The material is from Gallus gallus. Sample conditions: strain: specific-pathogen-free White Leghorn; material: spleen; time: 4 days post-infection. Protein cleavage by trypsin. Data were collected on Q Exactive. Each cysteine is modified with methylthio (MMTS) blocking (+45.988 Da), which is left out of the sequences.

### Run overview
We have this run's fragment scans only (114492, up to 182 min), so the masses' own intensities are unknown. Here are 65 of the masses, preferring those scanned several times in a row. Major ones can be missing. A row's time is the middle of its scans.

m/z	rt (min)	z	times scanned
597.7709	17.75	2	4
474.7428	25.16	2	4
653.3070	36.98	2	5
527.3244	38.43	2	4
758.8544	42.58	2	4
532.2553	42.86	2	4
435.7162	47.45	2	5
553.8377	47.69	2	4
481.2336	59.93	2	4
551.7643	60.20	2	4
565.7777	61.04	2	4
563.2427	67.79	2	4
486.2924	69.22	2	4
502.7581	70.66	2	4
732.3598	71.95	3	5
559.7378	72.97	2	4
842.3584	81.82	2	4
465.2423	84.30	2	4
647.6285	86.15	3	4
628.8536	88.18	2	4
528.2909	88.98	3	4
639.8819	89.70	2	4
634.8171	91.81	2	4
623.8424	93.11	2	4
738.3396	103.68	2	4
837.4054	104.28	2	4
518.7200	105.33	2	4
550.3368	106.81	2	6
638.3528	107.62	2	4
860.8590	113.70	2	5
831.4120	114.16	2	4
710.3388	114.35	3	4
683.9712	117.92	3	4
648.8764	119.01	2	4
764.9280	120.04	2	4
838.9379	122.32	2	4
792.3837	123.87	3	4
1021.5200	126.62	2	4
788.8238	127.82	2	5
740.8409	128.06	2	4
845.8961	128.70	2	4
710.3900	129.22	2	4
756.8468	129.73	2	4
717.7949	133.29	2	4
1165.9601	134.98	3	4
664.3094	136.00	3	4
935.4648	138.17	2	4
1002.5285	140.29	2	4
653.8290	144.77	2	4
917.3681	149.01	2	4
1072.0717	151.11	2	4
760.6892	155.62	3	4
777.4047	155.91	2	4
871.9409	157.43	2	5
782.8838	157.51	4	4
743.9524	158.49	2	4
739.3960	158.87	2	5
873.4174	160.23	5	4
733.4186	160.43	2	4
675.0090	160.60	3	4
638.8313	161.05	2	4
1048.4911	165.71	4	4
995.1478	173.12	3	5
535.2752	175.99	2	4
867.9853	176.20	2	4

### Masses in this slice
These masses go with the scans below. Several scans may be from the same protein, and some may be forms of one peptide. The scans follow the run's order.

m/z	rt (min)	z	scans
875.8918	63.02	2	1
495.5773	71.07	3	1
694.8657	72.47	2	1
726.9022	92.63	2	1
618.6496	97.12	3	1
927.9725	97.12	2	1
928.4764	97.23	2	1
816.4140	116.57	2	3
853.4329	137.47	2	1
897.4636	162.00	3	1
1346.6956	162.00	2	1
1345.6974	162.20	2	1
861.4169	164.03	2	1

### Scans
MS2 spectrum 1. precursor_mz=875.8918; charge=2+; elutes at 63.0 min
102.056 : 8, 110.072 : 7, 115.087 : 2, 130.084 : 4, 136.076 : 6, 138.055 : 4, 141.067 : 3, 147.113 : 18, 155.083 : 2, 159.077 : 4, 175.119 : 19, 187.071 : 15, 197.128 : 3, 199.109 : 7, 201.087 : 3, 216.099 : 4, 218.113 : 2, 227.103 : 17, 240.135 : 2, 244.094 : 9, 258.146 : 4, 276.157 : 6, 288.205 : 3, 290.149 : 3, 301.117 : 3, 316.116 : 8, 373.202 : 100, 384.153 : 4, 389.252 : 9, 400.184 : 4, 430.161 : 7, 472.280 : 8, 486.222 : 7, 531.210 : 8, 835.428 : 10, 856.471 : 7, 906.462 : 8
Fragment annotation: y1 +K at 147.11, y2 +E at 276.16, y4 +VP at 472.28, y7 +AEY at 835.43, y8 +A at 906.46, b2 +(ac)-SG at 187.07, b3 +E at 316.12, b5 +GG at 430.16, b6 +T at 531.21, y2-18 at 258.15, a1 at 102.06, a2 at 159.08, PE-28 internal at 199.11, AE internal at 201.09, GGT internal at 216.10, PE internal at 227.10, GEG internal at 244.09, GEGG internal at 301.12, EQAA internal at 400.18, immonium Y at 136.08
Suggested sequence: (ac)-SGEGGTGEQAAEYVPEK
P(correct): 0.99

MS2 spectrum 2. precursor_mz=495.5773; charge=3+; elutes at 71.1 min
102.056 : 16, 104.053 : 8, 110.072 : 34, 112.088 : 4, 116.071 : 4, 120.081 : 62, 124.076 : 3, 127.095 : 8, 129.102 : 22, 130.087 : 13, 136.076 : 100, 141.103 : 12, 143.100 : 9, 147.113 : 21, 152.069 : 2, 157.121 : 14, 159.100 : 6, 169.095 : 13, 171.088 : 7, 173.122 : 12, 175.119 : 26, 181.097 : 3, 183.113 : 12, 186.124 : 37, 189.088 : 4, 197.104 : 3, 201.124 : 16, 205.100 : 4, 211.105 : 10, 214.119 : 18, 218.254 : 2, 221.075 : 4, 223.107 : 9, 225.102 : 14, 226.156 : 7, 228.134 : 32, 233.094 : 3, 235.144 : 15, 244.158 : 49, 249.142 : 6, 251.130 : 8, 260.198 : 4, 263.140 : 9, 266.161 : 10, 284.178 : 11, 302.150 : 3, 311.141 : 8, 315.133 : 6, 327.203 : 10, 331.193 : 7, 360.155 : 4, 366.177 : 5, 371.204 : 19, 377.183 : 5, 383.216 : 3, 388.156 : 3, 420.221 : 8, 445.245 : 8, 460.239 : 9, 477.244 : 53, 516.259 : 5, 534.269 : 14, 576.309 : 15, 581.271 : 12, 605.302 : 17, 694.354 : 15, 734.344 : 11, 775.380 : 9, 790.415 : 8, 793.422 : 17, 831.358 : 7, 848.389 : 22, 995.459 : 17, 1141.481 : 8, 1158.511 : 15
Fragment annotation: y1 +K at 147.11, y3 +SH at 371.20, y4 +Y at 534.27, y5 +A at 605.30, y6 +E at 734.34, y7 +N at 848.39, y8 +F at 995.46, b2 +IN at 228.13, b3 +V at 327.20, y1-18 at 129.10, y1-17 at 130.09, y2-18 at 266.16, y4-18 at 516.26, y7-17 at 831.36, b2-17 at 211.11, NV-28 internal at 186.12, NV internal at 214.12, VY-28 internal at 235.14, VY internal at 263.14, YF internal at 311.14, NEA internal at 315.13, NVY internal at 377.18, immonium E at 102.06, immonium H at 110.07, immonium F at 120.08, immonium Y at 136.08
Suggested sequence: INVYFNEAYSHK
P(correct): 0.99

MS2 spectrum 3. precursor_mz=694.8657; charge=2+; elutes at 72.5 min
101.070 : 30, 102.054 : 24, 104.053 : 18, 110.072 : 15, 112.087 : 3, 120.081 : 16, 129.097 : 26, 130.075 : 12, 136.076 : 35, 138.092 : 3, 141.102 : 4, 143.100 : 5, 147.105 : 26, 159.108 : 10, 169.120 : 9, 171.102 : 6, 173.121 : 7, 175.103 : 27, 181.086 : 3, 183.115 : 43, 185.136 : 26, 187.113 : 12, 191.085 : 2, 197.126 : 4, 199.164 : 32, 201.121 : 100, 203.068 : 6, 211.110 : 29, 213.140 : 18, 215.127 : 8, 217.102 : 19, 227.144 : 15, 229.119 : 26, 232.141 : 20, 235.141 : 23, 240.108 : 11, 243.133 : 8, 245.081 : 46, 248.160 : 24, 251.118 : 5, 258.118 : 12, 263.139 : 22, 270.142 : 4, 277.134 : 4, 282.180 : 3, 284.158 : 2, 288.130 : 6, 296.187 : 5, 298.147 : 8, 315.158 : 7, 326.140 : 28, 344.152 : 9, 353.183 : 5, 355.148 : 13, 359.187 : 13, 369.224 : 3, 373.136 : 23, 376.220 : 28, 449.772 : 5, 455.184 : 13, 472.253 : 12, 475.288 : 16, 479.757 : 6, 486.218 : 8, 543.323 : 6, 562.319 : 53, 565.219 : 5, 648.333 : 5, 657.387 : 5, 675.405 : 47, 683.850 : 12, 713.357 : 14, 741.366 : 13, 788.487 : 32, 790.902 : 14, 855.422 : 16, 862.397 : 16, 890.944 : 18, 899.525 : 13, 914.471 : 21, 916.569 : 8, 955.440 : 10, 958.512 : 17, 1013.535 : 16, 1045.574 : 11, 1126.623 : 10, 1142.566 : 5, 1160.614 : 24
Fragment annotation: y2 +TK at 248.16, y3 +Q at 376.22, y4 +V at 475.29, y5 +S at 562.32, y6 +L at 675.41, y7 +L at 788.49, y10 +DEQ at 1160.61, b2 +EV at 229.12, y8-17 at 899.53, y8-18^2 at 449.77, b2-18 at 211.11, a1 at 102.05, a2 at 201.12, DEQ internal at 373.14, DEQL internal at 486.22, immonium Q at 101.07
Suggested sequence: EVDEQLLSVQTK
P(correct): 0.99

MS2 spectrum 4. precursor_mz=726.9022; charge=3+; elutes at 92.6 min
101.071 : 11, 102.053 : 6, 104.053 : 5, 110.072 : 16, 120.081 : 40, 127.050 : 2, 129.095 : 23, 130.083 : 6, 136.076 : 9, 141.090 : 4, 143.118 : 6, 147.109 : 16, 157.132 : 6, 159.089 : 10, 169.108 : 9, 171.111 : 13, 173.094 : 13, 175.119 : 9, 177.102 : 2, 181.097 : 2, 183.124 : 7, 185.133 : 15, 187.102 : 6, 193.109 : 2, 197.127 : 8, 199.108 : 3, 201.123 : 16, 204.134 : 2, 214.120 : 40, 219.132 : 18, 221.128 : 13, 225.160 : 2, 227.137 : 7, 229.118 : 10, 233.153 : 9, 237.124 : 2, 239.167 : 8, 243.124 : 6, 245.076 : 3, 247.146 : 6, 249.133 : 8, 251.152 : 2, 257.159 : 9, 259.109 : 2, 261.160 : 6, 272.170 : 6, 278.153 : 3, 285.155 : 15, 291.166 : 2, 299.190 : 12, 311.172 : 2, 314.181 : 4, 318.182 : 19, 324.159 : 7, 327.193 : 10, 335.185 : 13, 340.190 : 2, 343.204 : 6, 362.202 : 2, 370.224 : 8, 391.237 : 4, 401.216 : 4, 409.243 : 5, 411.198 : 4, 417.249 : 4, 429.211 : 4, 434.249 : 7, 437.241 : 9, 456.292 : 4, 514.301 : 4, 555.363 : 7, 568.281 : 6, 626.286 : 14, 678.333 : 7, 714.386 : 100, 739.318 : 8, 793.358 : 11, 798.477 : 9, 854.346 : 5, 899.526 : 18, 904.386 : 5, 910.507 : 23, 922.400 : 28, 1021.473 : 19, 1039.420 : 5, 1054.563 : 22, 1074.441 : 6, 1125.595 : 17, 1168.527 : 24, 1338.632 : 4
Fragment annotation: no assignments
Suggested sequence: unidentified
Some peaks fit a peptide that may have been co-isolated: GGVIAGSPVPPEIMK (2+, m/z 726.40): b3 at 214.12, y2 at 278.15, y3 at 391.24, y6 at 714.39, y8 at 910.51, y10 at 1054.56, y11 at 1125.60

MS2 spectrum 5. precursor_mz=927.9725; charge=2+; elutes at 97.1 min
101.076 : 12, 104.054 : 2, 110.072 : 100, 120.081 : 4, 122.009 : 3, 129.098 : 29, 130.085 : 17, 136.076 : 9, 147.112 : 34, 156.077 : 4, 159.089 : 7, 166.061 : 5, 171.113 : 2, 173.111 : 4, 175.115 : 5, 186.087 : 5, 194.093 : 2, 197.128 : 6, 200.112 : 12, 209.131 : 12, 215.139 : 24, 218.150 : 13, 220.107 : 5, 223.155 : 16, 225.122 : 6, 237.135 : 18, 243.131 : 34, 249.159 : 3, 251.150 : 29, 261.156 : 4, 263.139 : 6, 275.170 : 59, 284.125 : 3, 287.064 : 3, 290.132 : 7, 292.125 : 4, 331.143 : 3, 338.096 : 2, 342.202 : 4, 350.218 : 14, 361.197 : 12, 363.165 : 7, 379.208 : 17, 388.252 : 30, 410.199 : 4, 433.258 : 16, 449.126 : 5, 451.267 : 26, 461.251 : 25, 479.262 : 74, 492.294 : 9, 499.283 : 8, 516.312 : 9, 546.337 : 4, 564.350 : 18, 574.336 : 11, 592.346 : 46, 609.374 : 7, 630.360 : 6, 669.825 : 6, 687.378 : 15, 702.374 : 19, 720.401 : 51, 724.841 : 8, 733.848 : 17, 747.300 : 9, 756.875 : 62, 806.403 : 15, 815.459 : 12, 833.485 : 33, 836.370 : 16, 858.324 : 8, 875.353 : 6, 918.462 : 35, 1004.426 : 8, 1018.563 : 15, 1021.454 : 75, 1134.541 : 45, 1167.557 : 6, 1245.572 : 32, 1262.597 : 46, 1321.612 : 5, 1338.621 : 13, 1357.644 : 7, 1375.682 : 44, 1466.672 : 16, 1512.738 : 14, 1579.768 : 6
Fragment annotation: y1 +K at 147.11, y2 +A at 218.15, y3 +G at 275.17, y4 +I at 388.25, y5 +Q at 516.31, y6 +N at 630.36, y7 +G at 687.38, y8 +C at 836.37, y10 +GQ at 1021.45, y11 +I at 1134.54, y12 +Q at 1262.60, y13 +L at 1375.68, y14 +H at 1512.74, y14^2 at 756.88, y15^2 +V at 806.40, b2 +EI at 243.13, b3 +V at 342.20, b4 +H at 479.26, b5 +L at 592.35, b6 +Q at 720.40, b7 +I at 833.49, b9 +GQ at 1018.56, b10 +C at 1167.56, b12 +GN at 1338.62, b12^2 at 669.83, b13 +Q at 1466.67, b13^2 at 733.85, b14 +I at 1579.77, y1-17 at 130.09, y5-17 at 499.28, y10-17 at 1004.43, y12-17 at 1245.57, b2-18 at 225.12, b4-18 at 461.25, b5-18 at 574.34, b12-17 at 1321.61, b13-18^2 at 724.84, a2 at 215.14, a4 at 451.27, a5 at 564.35, parent-18^2 at 918.46, IG internal at 171.11, GQ internal at 186.09, HL-28 internal at 223.16, VH internal at 237.14, HL internal at 251.15, IVH internal at 350.22, HLQ internal at 379.21, QCGN internal at 449.13, HLQI internal at 492.29, immonium H at 110.07
Suggested sequence: EIVHLQIGQCGNQIGAK with an M+1 precursor
P(correct): 0.99

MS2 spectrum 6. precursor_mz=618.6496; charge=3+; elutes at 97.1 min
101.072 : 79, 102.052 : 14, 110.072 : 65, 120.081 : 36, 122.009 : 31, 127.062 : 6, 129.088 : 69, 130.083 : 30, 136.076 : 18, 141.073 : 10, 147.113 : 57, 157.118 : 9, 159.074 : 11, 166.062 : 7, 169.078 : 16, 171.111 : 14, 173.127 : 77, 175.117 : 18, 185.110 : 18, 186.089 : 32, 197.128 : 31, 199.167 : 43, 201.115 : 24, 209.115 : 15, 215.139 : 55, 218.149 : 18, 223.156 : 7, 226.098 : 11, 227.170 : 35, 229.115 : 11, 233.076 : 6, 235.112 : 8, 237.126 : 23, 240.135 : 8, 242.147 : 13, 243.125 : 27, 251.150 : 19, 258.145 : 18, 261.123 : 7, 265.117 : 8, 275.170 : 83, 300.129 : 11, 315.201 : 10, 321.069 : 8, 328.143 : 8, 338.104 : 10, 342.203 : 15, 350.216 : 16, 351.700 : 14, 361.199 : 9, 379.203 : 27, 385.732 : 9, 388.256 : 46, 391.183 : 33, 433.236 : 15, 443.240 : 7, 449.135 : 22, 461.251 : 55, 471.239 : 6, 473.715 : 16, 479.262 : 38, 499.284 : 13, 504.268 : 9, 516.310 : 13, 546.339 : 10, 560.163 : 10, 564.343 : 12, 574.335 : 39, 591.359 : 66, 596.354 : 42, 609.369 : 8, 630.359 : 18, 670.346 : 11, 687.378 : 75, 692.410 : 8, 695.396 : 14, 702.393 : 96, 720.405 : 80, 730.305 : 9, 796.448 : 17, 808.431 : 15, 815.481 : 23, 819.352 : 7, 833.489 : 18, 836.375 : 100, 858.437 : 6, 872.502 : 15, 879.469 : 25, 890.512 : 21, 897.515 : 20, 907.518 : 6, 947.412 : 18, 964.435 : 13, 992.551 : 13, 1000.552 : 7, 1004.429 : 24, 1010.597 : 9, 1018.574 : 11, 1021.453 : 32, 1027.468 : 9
Fragment annotation: y1 +K at 147.11, y2 +A at 218.15, y3 +G at 275.17, y4 +I at 388.26, y5 +Q at 516.31, y6 +N at 630.36, y7 +G at 687.38, y8 +C at 836.38, y9 +Q at 964.44, y10 +G at 1021.45, b3 +EIV at 342.20, b4 +H at 479.26, b4^2 at 240.14, b6 +LQ at 720.41, b7 +I at 833.49, b8 +G at 890.51, b9 +Q at 1018.57, y3-17 at 258.15, y5-17 at 499.28, y7-17 at 670.35, y8-17 at 819.35, y9-17 at 947.41, y10-17 at 1004.43, b4-18 at 461.25, b5-18 at 574.34, b6-18 at 702.39, b6-18^2 at 351.70, b7-18 at 815.48, b8-18 at 872.50, b9-18 at 1000.55, a2 at 215.14, a6 at 692.41, GQ internal at 186.09, HL-28 internal at 223.16, HL internal at 251.15, GNQ internal at 300.13, CGN internal at 321.07, IVH internal at 350.22, immonium Q at 101.07, immonium H at 110.07
Suggested sequence: EIVHLQIGQCGNQIGAK
P(correct): 0.99

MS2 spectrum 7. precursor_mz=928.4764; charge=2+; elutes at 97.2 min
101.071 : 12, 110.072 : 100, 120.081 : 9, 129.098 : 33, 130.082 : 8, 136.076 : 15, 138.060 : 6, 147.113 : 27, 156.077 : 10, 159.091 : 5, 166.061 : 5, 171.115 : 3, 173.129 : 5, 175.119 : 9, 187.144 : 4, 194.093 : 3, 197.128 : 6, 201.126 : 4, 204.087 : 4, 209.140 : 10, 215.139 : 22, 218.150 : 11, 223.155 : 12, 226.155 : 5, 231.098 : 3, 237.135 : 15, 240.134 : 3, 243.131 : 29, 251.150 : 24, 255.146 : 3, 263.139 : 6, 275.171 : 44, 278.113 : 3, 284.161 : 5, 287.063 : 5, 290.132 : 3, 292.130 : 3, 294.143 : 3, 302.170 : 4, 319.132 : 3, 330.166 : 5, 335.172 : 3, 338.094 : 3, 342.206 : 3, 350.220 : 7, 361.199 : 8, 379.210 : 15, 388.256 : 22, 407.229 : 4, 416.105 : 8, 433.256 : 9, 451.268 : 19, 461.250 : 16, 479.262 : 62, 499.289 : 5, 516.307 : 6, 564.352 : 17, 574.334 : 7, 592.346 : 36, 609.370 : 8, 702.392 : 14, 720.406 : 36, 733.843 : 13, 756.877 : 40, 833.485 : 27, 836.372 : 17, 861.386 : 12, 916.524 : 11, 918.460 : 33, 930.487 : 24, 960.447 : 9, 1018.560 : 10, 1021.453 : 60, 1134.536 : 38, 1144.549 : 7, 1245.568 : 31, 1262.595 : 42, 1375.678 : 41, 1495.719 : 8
Fragment annotation: y1 +K at 147.11, y2 +A at 218.15, y3 +G at 275.17, y4 +I at 388.26, y5 +Q at 516.31, y8 +CGN at 836.37, y10 +GQ at 1021.45, y11 +I at 1134.54, y12 +Q at 1262.60, y13 +L at 1375.68, y14^2 +H at 756.88, b2 +EI at 243.13, b3 +V at 342.21, b4 +H at 479.26, b5 +L at 592.35, b6 +Q at 720.41, b7 +I at 833.49, b9 +GQ at 1018.56, b13^2 at 733.84, y2-17 at 201.13, y5-17 at 499.29, y12-17 at 1245.57, y14-17 at 1495.72, b4-18 at 461.25, b5-18 at 574.33, b6-18 at 702.39, a2 at 215.14, a4 at 451.27, a5 at 564.35, parent-18^2 at 918.46, VH-28 internal at 209.14, HL-28 internal at 223.16, VH internal at 237.14, HL internal at 251.15, IVH internal at 350.22, HLQ internal at 379.21, immonium Q at 101.07, immonium H at 110.07
Suggested sequence: EIVHLQIGQCGNQIGAK with an M+2 precursor
P(correct): 0.99

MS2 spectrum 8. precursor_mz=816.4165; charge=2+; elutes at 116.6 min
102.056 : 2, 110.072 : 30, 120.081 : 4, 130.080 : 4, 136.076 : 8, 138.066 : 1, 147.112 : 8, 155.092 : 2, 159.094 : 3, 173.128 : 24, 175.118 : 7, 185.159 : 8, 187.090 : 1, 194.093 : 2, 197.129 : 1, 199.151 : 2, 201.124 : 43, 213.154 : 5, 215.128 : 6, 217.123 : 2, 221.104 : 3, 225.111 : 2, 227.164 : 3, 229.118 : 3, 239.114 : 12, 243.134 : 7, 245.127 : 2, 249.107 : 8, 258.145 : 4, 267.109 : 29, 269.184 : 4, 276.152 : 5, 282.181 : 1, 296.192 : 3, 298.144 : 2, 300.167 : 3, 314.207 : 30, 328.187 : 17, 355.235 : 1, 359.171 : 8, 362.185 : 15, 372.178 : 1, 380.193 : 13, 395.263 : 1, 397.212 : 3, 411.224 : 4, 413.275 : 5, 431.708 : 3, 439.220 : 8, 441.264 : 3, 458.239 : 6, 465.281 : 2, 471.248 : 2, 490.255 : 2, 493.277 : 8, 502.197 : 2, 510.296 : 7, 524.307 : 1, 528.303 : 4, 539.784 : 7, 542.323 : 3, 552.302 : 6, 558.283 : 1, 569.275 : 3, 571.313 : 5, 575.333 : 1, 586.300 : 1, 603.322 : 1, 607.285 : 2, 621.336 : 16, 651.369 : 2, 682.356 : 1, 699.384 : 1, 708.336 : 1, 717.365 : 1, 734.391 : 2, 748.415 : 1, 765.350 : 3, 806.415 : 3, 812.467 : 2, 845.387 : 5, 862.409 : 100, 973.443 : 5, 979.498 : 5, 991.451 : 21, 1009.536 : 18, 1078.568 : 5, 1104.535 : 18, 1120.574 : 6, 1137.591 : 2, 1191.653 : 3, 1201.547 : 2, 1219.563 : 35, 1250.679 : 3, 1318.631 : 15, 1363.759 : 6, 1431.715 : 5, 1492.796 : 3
Fragment annotation: y1 +R at 175.12, y5 at 607.29, y6 +T at 708.34, y7 +G at 765.35, y8 +P at 862.41, y8^2 at 431.71, y9 +E at 991.45, y10 +L at 1104.54, y11 +D at 1219.56, y12 +V at 1318.63, y13 +L at 1431.72, b2 +SI at 201.12, b3 +L at 314.21, b4 +V at 413.28, b5 +D at 528.30, y4-18 at 458.24, y8-17 at 845.39, y9-18 at 973.44, y11-18 at 1201.55, b4-18 at 395.26, b5-18 at 510.30, a2 at 173.13, DL internal at 229.12, LE internal at 243.13, LVD internal at 328.19, LEPG internal at 397.21, PGTMD internal at 502.20, immonium E at 102.06
Suggested sequence: SILVDLEPGTMDSVR
P(correct): 0.99

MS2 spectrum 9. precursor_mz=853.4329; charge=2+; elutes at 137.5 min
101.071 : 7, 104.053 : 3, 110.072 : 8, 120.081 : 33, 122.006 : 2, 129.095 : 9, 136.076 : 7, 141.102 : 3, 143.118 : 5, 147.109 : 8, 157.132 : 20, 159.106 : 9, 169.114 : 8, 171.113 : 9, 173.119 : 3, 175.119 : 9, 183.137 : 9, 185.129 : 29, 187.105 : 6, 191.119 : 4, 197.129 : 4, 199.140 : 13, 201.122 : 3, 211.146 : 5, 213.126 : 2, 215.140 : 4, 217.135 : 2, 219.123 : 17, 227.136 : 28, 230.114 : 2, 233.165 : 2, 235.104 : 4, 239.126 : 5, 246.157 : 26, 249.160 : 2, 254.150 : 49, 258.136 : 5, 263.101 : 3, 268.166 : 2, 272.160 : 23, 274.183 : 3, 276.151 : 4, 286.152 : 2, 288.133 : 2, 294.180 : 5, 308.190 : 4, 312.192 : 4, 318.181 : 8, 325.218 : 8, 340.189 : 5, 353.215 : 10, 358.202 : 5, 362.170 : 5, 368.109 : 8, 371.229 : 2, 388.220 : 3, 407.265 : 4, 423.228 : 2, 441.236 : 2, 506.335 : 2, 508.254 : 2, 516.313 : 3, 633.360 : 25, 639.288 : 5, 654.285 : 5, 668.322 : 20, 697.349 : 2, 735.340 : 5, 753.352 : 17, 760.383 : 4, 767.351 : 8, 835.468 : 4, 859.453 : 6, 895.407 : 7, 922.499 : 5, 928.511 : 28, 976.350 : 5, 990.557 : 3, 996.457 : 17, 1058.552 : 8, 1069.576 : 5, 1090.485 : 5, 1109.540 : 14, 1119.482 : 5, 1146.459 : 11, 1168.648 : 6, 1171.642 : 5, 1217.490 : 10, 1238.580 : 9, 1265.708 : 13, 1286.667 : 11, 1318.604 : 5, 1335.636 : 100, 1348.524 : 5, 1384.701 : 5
Fragment annotation: y1 +R at 175.12, y2 +A at 246.16, y4 +FD at 508.25, y5 +M at 639.29, y6 +Q at 767.35, y7 +Q at 895.41, y8 +T at 996.46, y9 +L at 1109.54, y10 +E at 1238.58, y11 +P at 1335.64, y11^2 at 668.32, b2 +AL at 185.13, b3 +S at 272.16, b4 +V at 371.23, y11-17 at 1318.60, b3-18 at 254.15, b4-18 at 353.22, a2 at 157.13, VP internal at 197.13, LS internal at 201.12, LT internal at 215.14, TQ internal at 230.11, FD internal at 263.10, PEL internal at 340.19, PELT internal at 441.24, PELTQQ internal at 697.35, immonium Q at 101.07, immonium M at 104.05, immonium F at 120.08
Suggested sequence: ALSVPELTQQMFDAR
P(correct): 0.99

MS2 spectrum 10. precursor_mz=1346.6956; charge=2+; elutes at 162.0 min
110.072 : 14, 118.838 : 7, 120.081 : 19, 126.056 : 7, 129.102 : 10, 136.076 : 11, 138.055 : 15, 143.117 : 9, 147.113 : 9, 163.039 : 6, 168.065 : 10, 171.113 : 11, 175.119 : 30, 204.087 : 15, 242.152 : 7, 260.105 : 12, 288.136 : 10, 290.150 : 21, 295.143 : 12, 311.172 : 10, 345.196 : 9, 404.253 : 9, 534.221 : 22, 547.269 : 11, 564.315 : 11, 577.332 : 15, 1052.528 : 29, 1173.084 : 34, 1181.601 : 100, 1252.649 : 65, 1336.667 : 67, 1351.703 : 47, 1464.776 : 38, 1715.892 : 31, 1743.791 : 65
Fragment annotation: y1 +R at 175.12, y5 at 577.33, y10 at 1052.53, y12 +SL at 1252.65, y13 +V at 1351.70, y14 +L at 1464.78, y16 +NH at 1715.89, y22^2 at 1181.60, y22-17^2 at 1173.08, b3-18 at 311.17, parent-18^2 at 1336.67, immonium H at 110.07, immonium Y at 136.08
Suggested sequence: LTNPTYGDLNHLVSLTMSGVTTSLR with an M+2 precursor
P(correct): 0.90

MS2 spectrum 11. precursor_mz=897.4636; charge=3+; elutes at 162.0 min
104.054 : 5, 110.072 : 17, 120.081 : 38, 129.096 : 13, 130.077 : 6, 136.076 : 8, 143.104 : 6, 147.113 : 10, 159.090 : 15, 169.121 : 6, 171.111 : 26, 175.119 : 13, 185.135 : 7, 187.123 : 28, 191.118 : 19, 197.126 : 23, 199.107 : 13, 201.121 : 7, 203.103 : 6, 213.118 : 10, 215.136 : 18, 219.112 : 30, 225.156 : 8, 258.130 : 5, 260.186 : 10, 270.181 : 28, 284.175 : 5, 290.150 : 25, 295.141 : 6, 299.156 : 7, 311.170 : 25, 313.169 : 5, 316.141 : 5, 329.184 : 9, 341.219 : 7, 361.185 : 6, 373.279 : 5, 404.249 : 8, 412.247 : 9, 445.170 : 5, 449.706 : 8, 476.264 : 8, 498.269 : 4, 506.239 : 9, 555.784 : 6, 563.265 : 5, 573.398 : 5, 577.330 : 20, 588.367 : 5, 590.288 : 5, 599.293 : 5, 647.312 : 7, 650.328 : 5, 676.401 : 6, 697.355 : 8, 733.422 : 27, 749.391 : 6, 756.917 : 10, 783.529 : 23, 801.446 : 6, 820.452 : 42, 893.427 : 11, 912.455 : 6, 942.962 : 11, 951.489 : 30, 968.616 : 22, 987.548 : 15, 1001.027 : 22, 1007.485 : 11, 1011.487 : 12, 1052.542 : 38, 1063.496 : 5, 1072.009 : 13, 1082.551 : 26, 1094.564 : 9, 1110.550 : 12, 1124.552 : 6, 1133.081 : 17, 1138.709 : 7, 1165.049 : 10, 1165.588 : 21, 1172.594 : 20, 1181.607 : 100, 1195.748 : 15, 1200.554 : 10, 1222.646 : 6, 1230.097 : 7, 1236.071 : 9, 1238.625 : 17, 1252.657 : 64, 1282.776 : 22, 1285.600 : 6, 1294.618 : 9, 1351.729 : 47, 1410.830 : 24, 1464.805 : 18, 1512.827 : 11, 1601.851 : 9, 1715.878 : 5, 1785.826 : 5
Fragment annotation: y1 +R at 175.12, y5 at 577.33, y6 +V at 676.40, y7 +G at 733.42, y8 +S at 820.45, y9 +M at 951.49, y10 +T at 1052.54, y12 +SL at 1252.66, y13 +V at 1351.73, y14 +L at 1464.81, y15 +H at 1601.85, y15^2 at 801.45, y19^2 at 1001.03, y20^2 +Y at 1082.55, y21^2 +T at 1133.08, y22^2 +P at 1181.61, y23^2 +N at 1238.63, b2 +LT at 215.14, b3 +N at 329.18, y21-17^2 at 1124.55, y22-18^2 at 1172.59, y23-17^2 at 1230.10, b2-18 at 197.13, b3-18 at 311.17, PT-28 internal at 171.11, PT internal at 199.11, SL internal at 201.12, TT internal at 203.10, immonium M at 104.05, immonium H at 110.07, immonium Y at 136.08
Suggested sequence: LTNPTYGDLNHLVSLTMSGVTTSLR
P(correct): 0.99

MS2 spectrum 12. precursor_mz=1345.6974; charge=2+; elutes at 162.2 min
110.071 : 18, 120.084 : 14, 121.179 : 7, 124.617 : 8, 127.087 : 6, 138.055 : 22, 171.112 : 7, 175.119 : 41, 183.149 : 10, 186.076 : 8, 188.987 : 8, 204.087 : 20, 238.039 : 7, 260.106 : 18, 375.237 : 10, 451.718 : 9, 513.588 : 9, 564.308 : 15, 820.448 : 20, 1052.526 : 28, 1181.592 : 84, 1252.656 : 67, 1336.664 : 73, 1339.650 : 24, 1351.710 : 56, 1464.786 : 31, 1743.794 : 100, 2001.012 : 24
Same neutral mass as scan 11, at another charge and at about the same time. The peaks in common include that scan's y1, y8, y10, y12, y13, y14 and y22^2.
Fragment annotation: y1 +R at 175.12, y3 +SL at 375.24, y8 at 820.45, y10 +TM at 1052.53, y12 +SL at 1252.66, y13 +V at 1351.71, y14 +L at 1464.79, y19 at 2001.01, y22^2 +PTY at 1181.59, b12 at 1339.65, parent-18^2 at 1336.66, immonium H at 110.07
Suggested sequence: LTNPTYGDLNHLVSLTMSGVTTSLR
P(correct): 0.90

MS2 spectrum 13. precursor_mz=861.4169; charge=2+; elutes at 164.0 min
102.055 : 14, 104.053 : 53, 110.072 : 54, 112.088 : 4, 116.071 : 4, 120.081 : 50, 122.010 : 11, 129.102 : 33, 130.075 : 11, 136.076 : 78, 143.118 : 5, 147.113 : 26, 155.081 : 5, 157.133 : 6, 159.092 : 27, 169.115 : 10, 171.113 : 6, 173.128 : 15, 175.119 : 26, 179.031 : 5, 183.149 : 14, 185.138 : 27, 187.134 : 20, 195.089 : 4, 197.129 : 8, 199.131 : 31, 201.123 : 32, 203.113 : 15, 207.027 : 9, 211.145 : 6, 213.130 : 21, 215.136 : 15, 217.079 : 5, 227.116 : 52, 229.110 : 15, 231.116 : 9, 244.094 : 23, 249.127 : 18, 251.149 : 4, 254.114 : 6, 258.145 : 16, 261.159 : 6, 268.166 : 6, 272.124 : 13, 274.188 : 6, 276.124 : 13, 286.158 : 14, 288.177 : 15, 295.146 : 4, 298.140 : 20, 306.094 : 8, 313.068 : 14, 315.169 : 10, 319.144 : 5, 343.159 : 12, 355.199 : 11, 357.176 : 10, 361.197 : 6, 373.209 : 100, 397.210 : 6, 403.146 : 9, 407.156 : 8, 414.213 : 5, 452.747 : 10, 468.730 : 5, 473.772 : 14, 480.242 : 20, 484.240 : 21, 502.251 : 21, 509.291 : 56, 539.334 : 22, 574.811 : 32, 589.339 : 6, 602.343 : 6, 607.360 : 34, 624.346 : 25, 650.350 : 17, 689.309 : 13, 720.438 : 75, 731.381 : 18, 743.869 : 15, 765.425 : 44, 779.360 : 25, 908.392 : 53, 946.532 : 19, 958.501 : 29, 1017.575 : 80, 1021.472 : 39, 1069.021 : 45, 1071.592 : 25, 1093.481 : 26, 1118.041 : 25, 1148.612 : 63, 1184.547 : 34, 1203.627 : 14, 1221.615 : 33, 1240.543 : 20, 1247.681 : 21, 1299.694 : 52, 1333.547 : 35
Fragment annotation: y1 +R at 175.12, y2 +W at 361.20, y4 +QL at 602.34, y5 +E at 731.38, y7 +NI at 958.50, y8 +I at 1071.59, y10 +PM at 1299.69, y10^2 at 650.35, b2 +GC at 207.03, b3 +V at 306.09, a2 at 179.03, immonium E at 102.06, immonium M at 104.05, immonium R-17 at 112.09, immonium W at 159.09
Suggested sequence: GCVNPMINIEQLWR with an M+3 precursor
P(correct): 0.90

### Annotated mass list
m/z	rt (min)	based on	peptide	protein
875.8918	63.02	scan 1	(ac)-SGEGGTGEQAAEYVPEK	CSTF3
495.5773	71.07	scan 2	INVYFNEAYSHK	Tubulin beta-6 chain (P09207)
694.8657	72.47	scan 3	EVDEQLLSVQTK	Tubulin beta-6 chain (P09207)
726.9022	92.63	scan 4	unknown	-
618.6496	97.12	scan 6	EIVHLQIGQCGNQIGAK	Tubulin beta-6 chain (P09207)
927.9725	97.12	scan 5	EIVHLQIGQCGNQIGAK with an M+1 precursor	Tubulin beta-6 chain (P09207)
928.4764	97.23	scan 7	EIVHLQIGQCGNQIGAK with an M+2 precursor	Tubulin beta-6 chain (P09207)
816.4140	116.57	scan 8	SILVDLEPGTMDSVR	Tubulin beta-6 chain (P09207)
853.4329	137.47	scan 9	ALSVPELTQQMFDAR	Tubulin beta-6 chain (P09207)
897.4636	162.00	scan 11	LTNPTYGDLNHLVSLTMSGVTTSLR	Tubulin beta-6 chain (P09207)
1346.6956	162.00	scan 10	LTNPTYGDLNHLVSLTMSGVTTSLR with an M+2 precursor	Tubulin beta-6 chain (P09207)
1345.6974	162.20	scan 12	LTNPTYGDLNHLVSLTMSGVTTSLR	Tubulin beta-6 chain (P09207)
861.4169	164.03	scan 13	GCVNPMINIEQLWR with an M+3 precursor	CSTF3

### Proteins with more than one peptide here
- Scans 1 and 13: 2 peptides of Cleavage stimulation factor subunit 3 (CSTF3, Q5F4A0). These scans cover residues 2-18 and 176-189 of its 718 residues.
- Scans 2, 3, 5, 6, 7, 8, 9, 10, 11 and 12: 6 peptides of Tubulin beta-6 chain (P09207). These scans cover residues 3-19, 47-58, 63-77, 217-241, 283-297 and 325-336 of its 446 residues.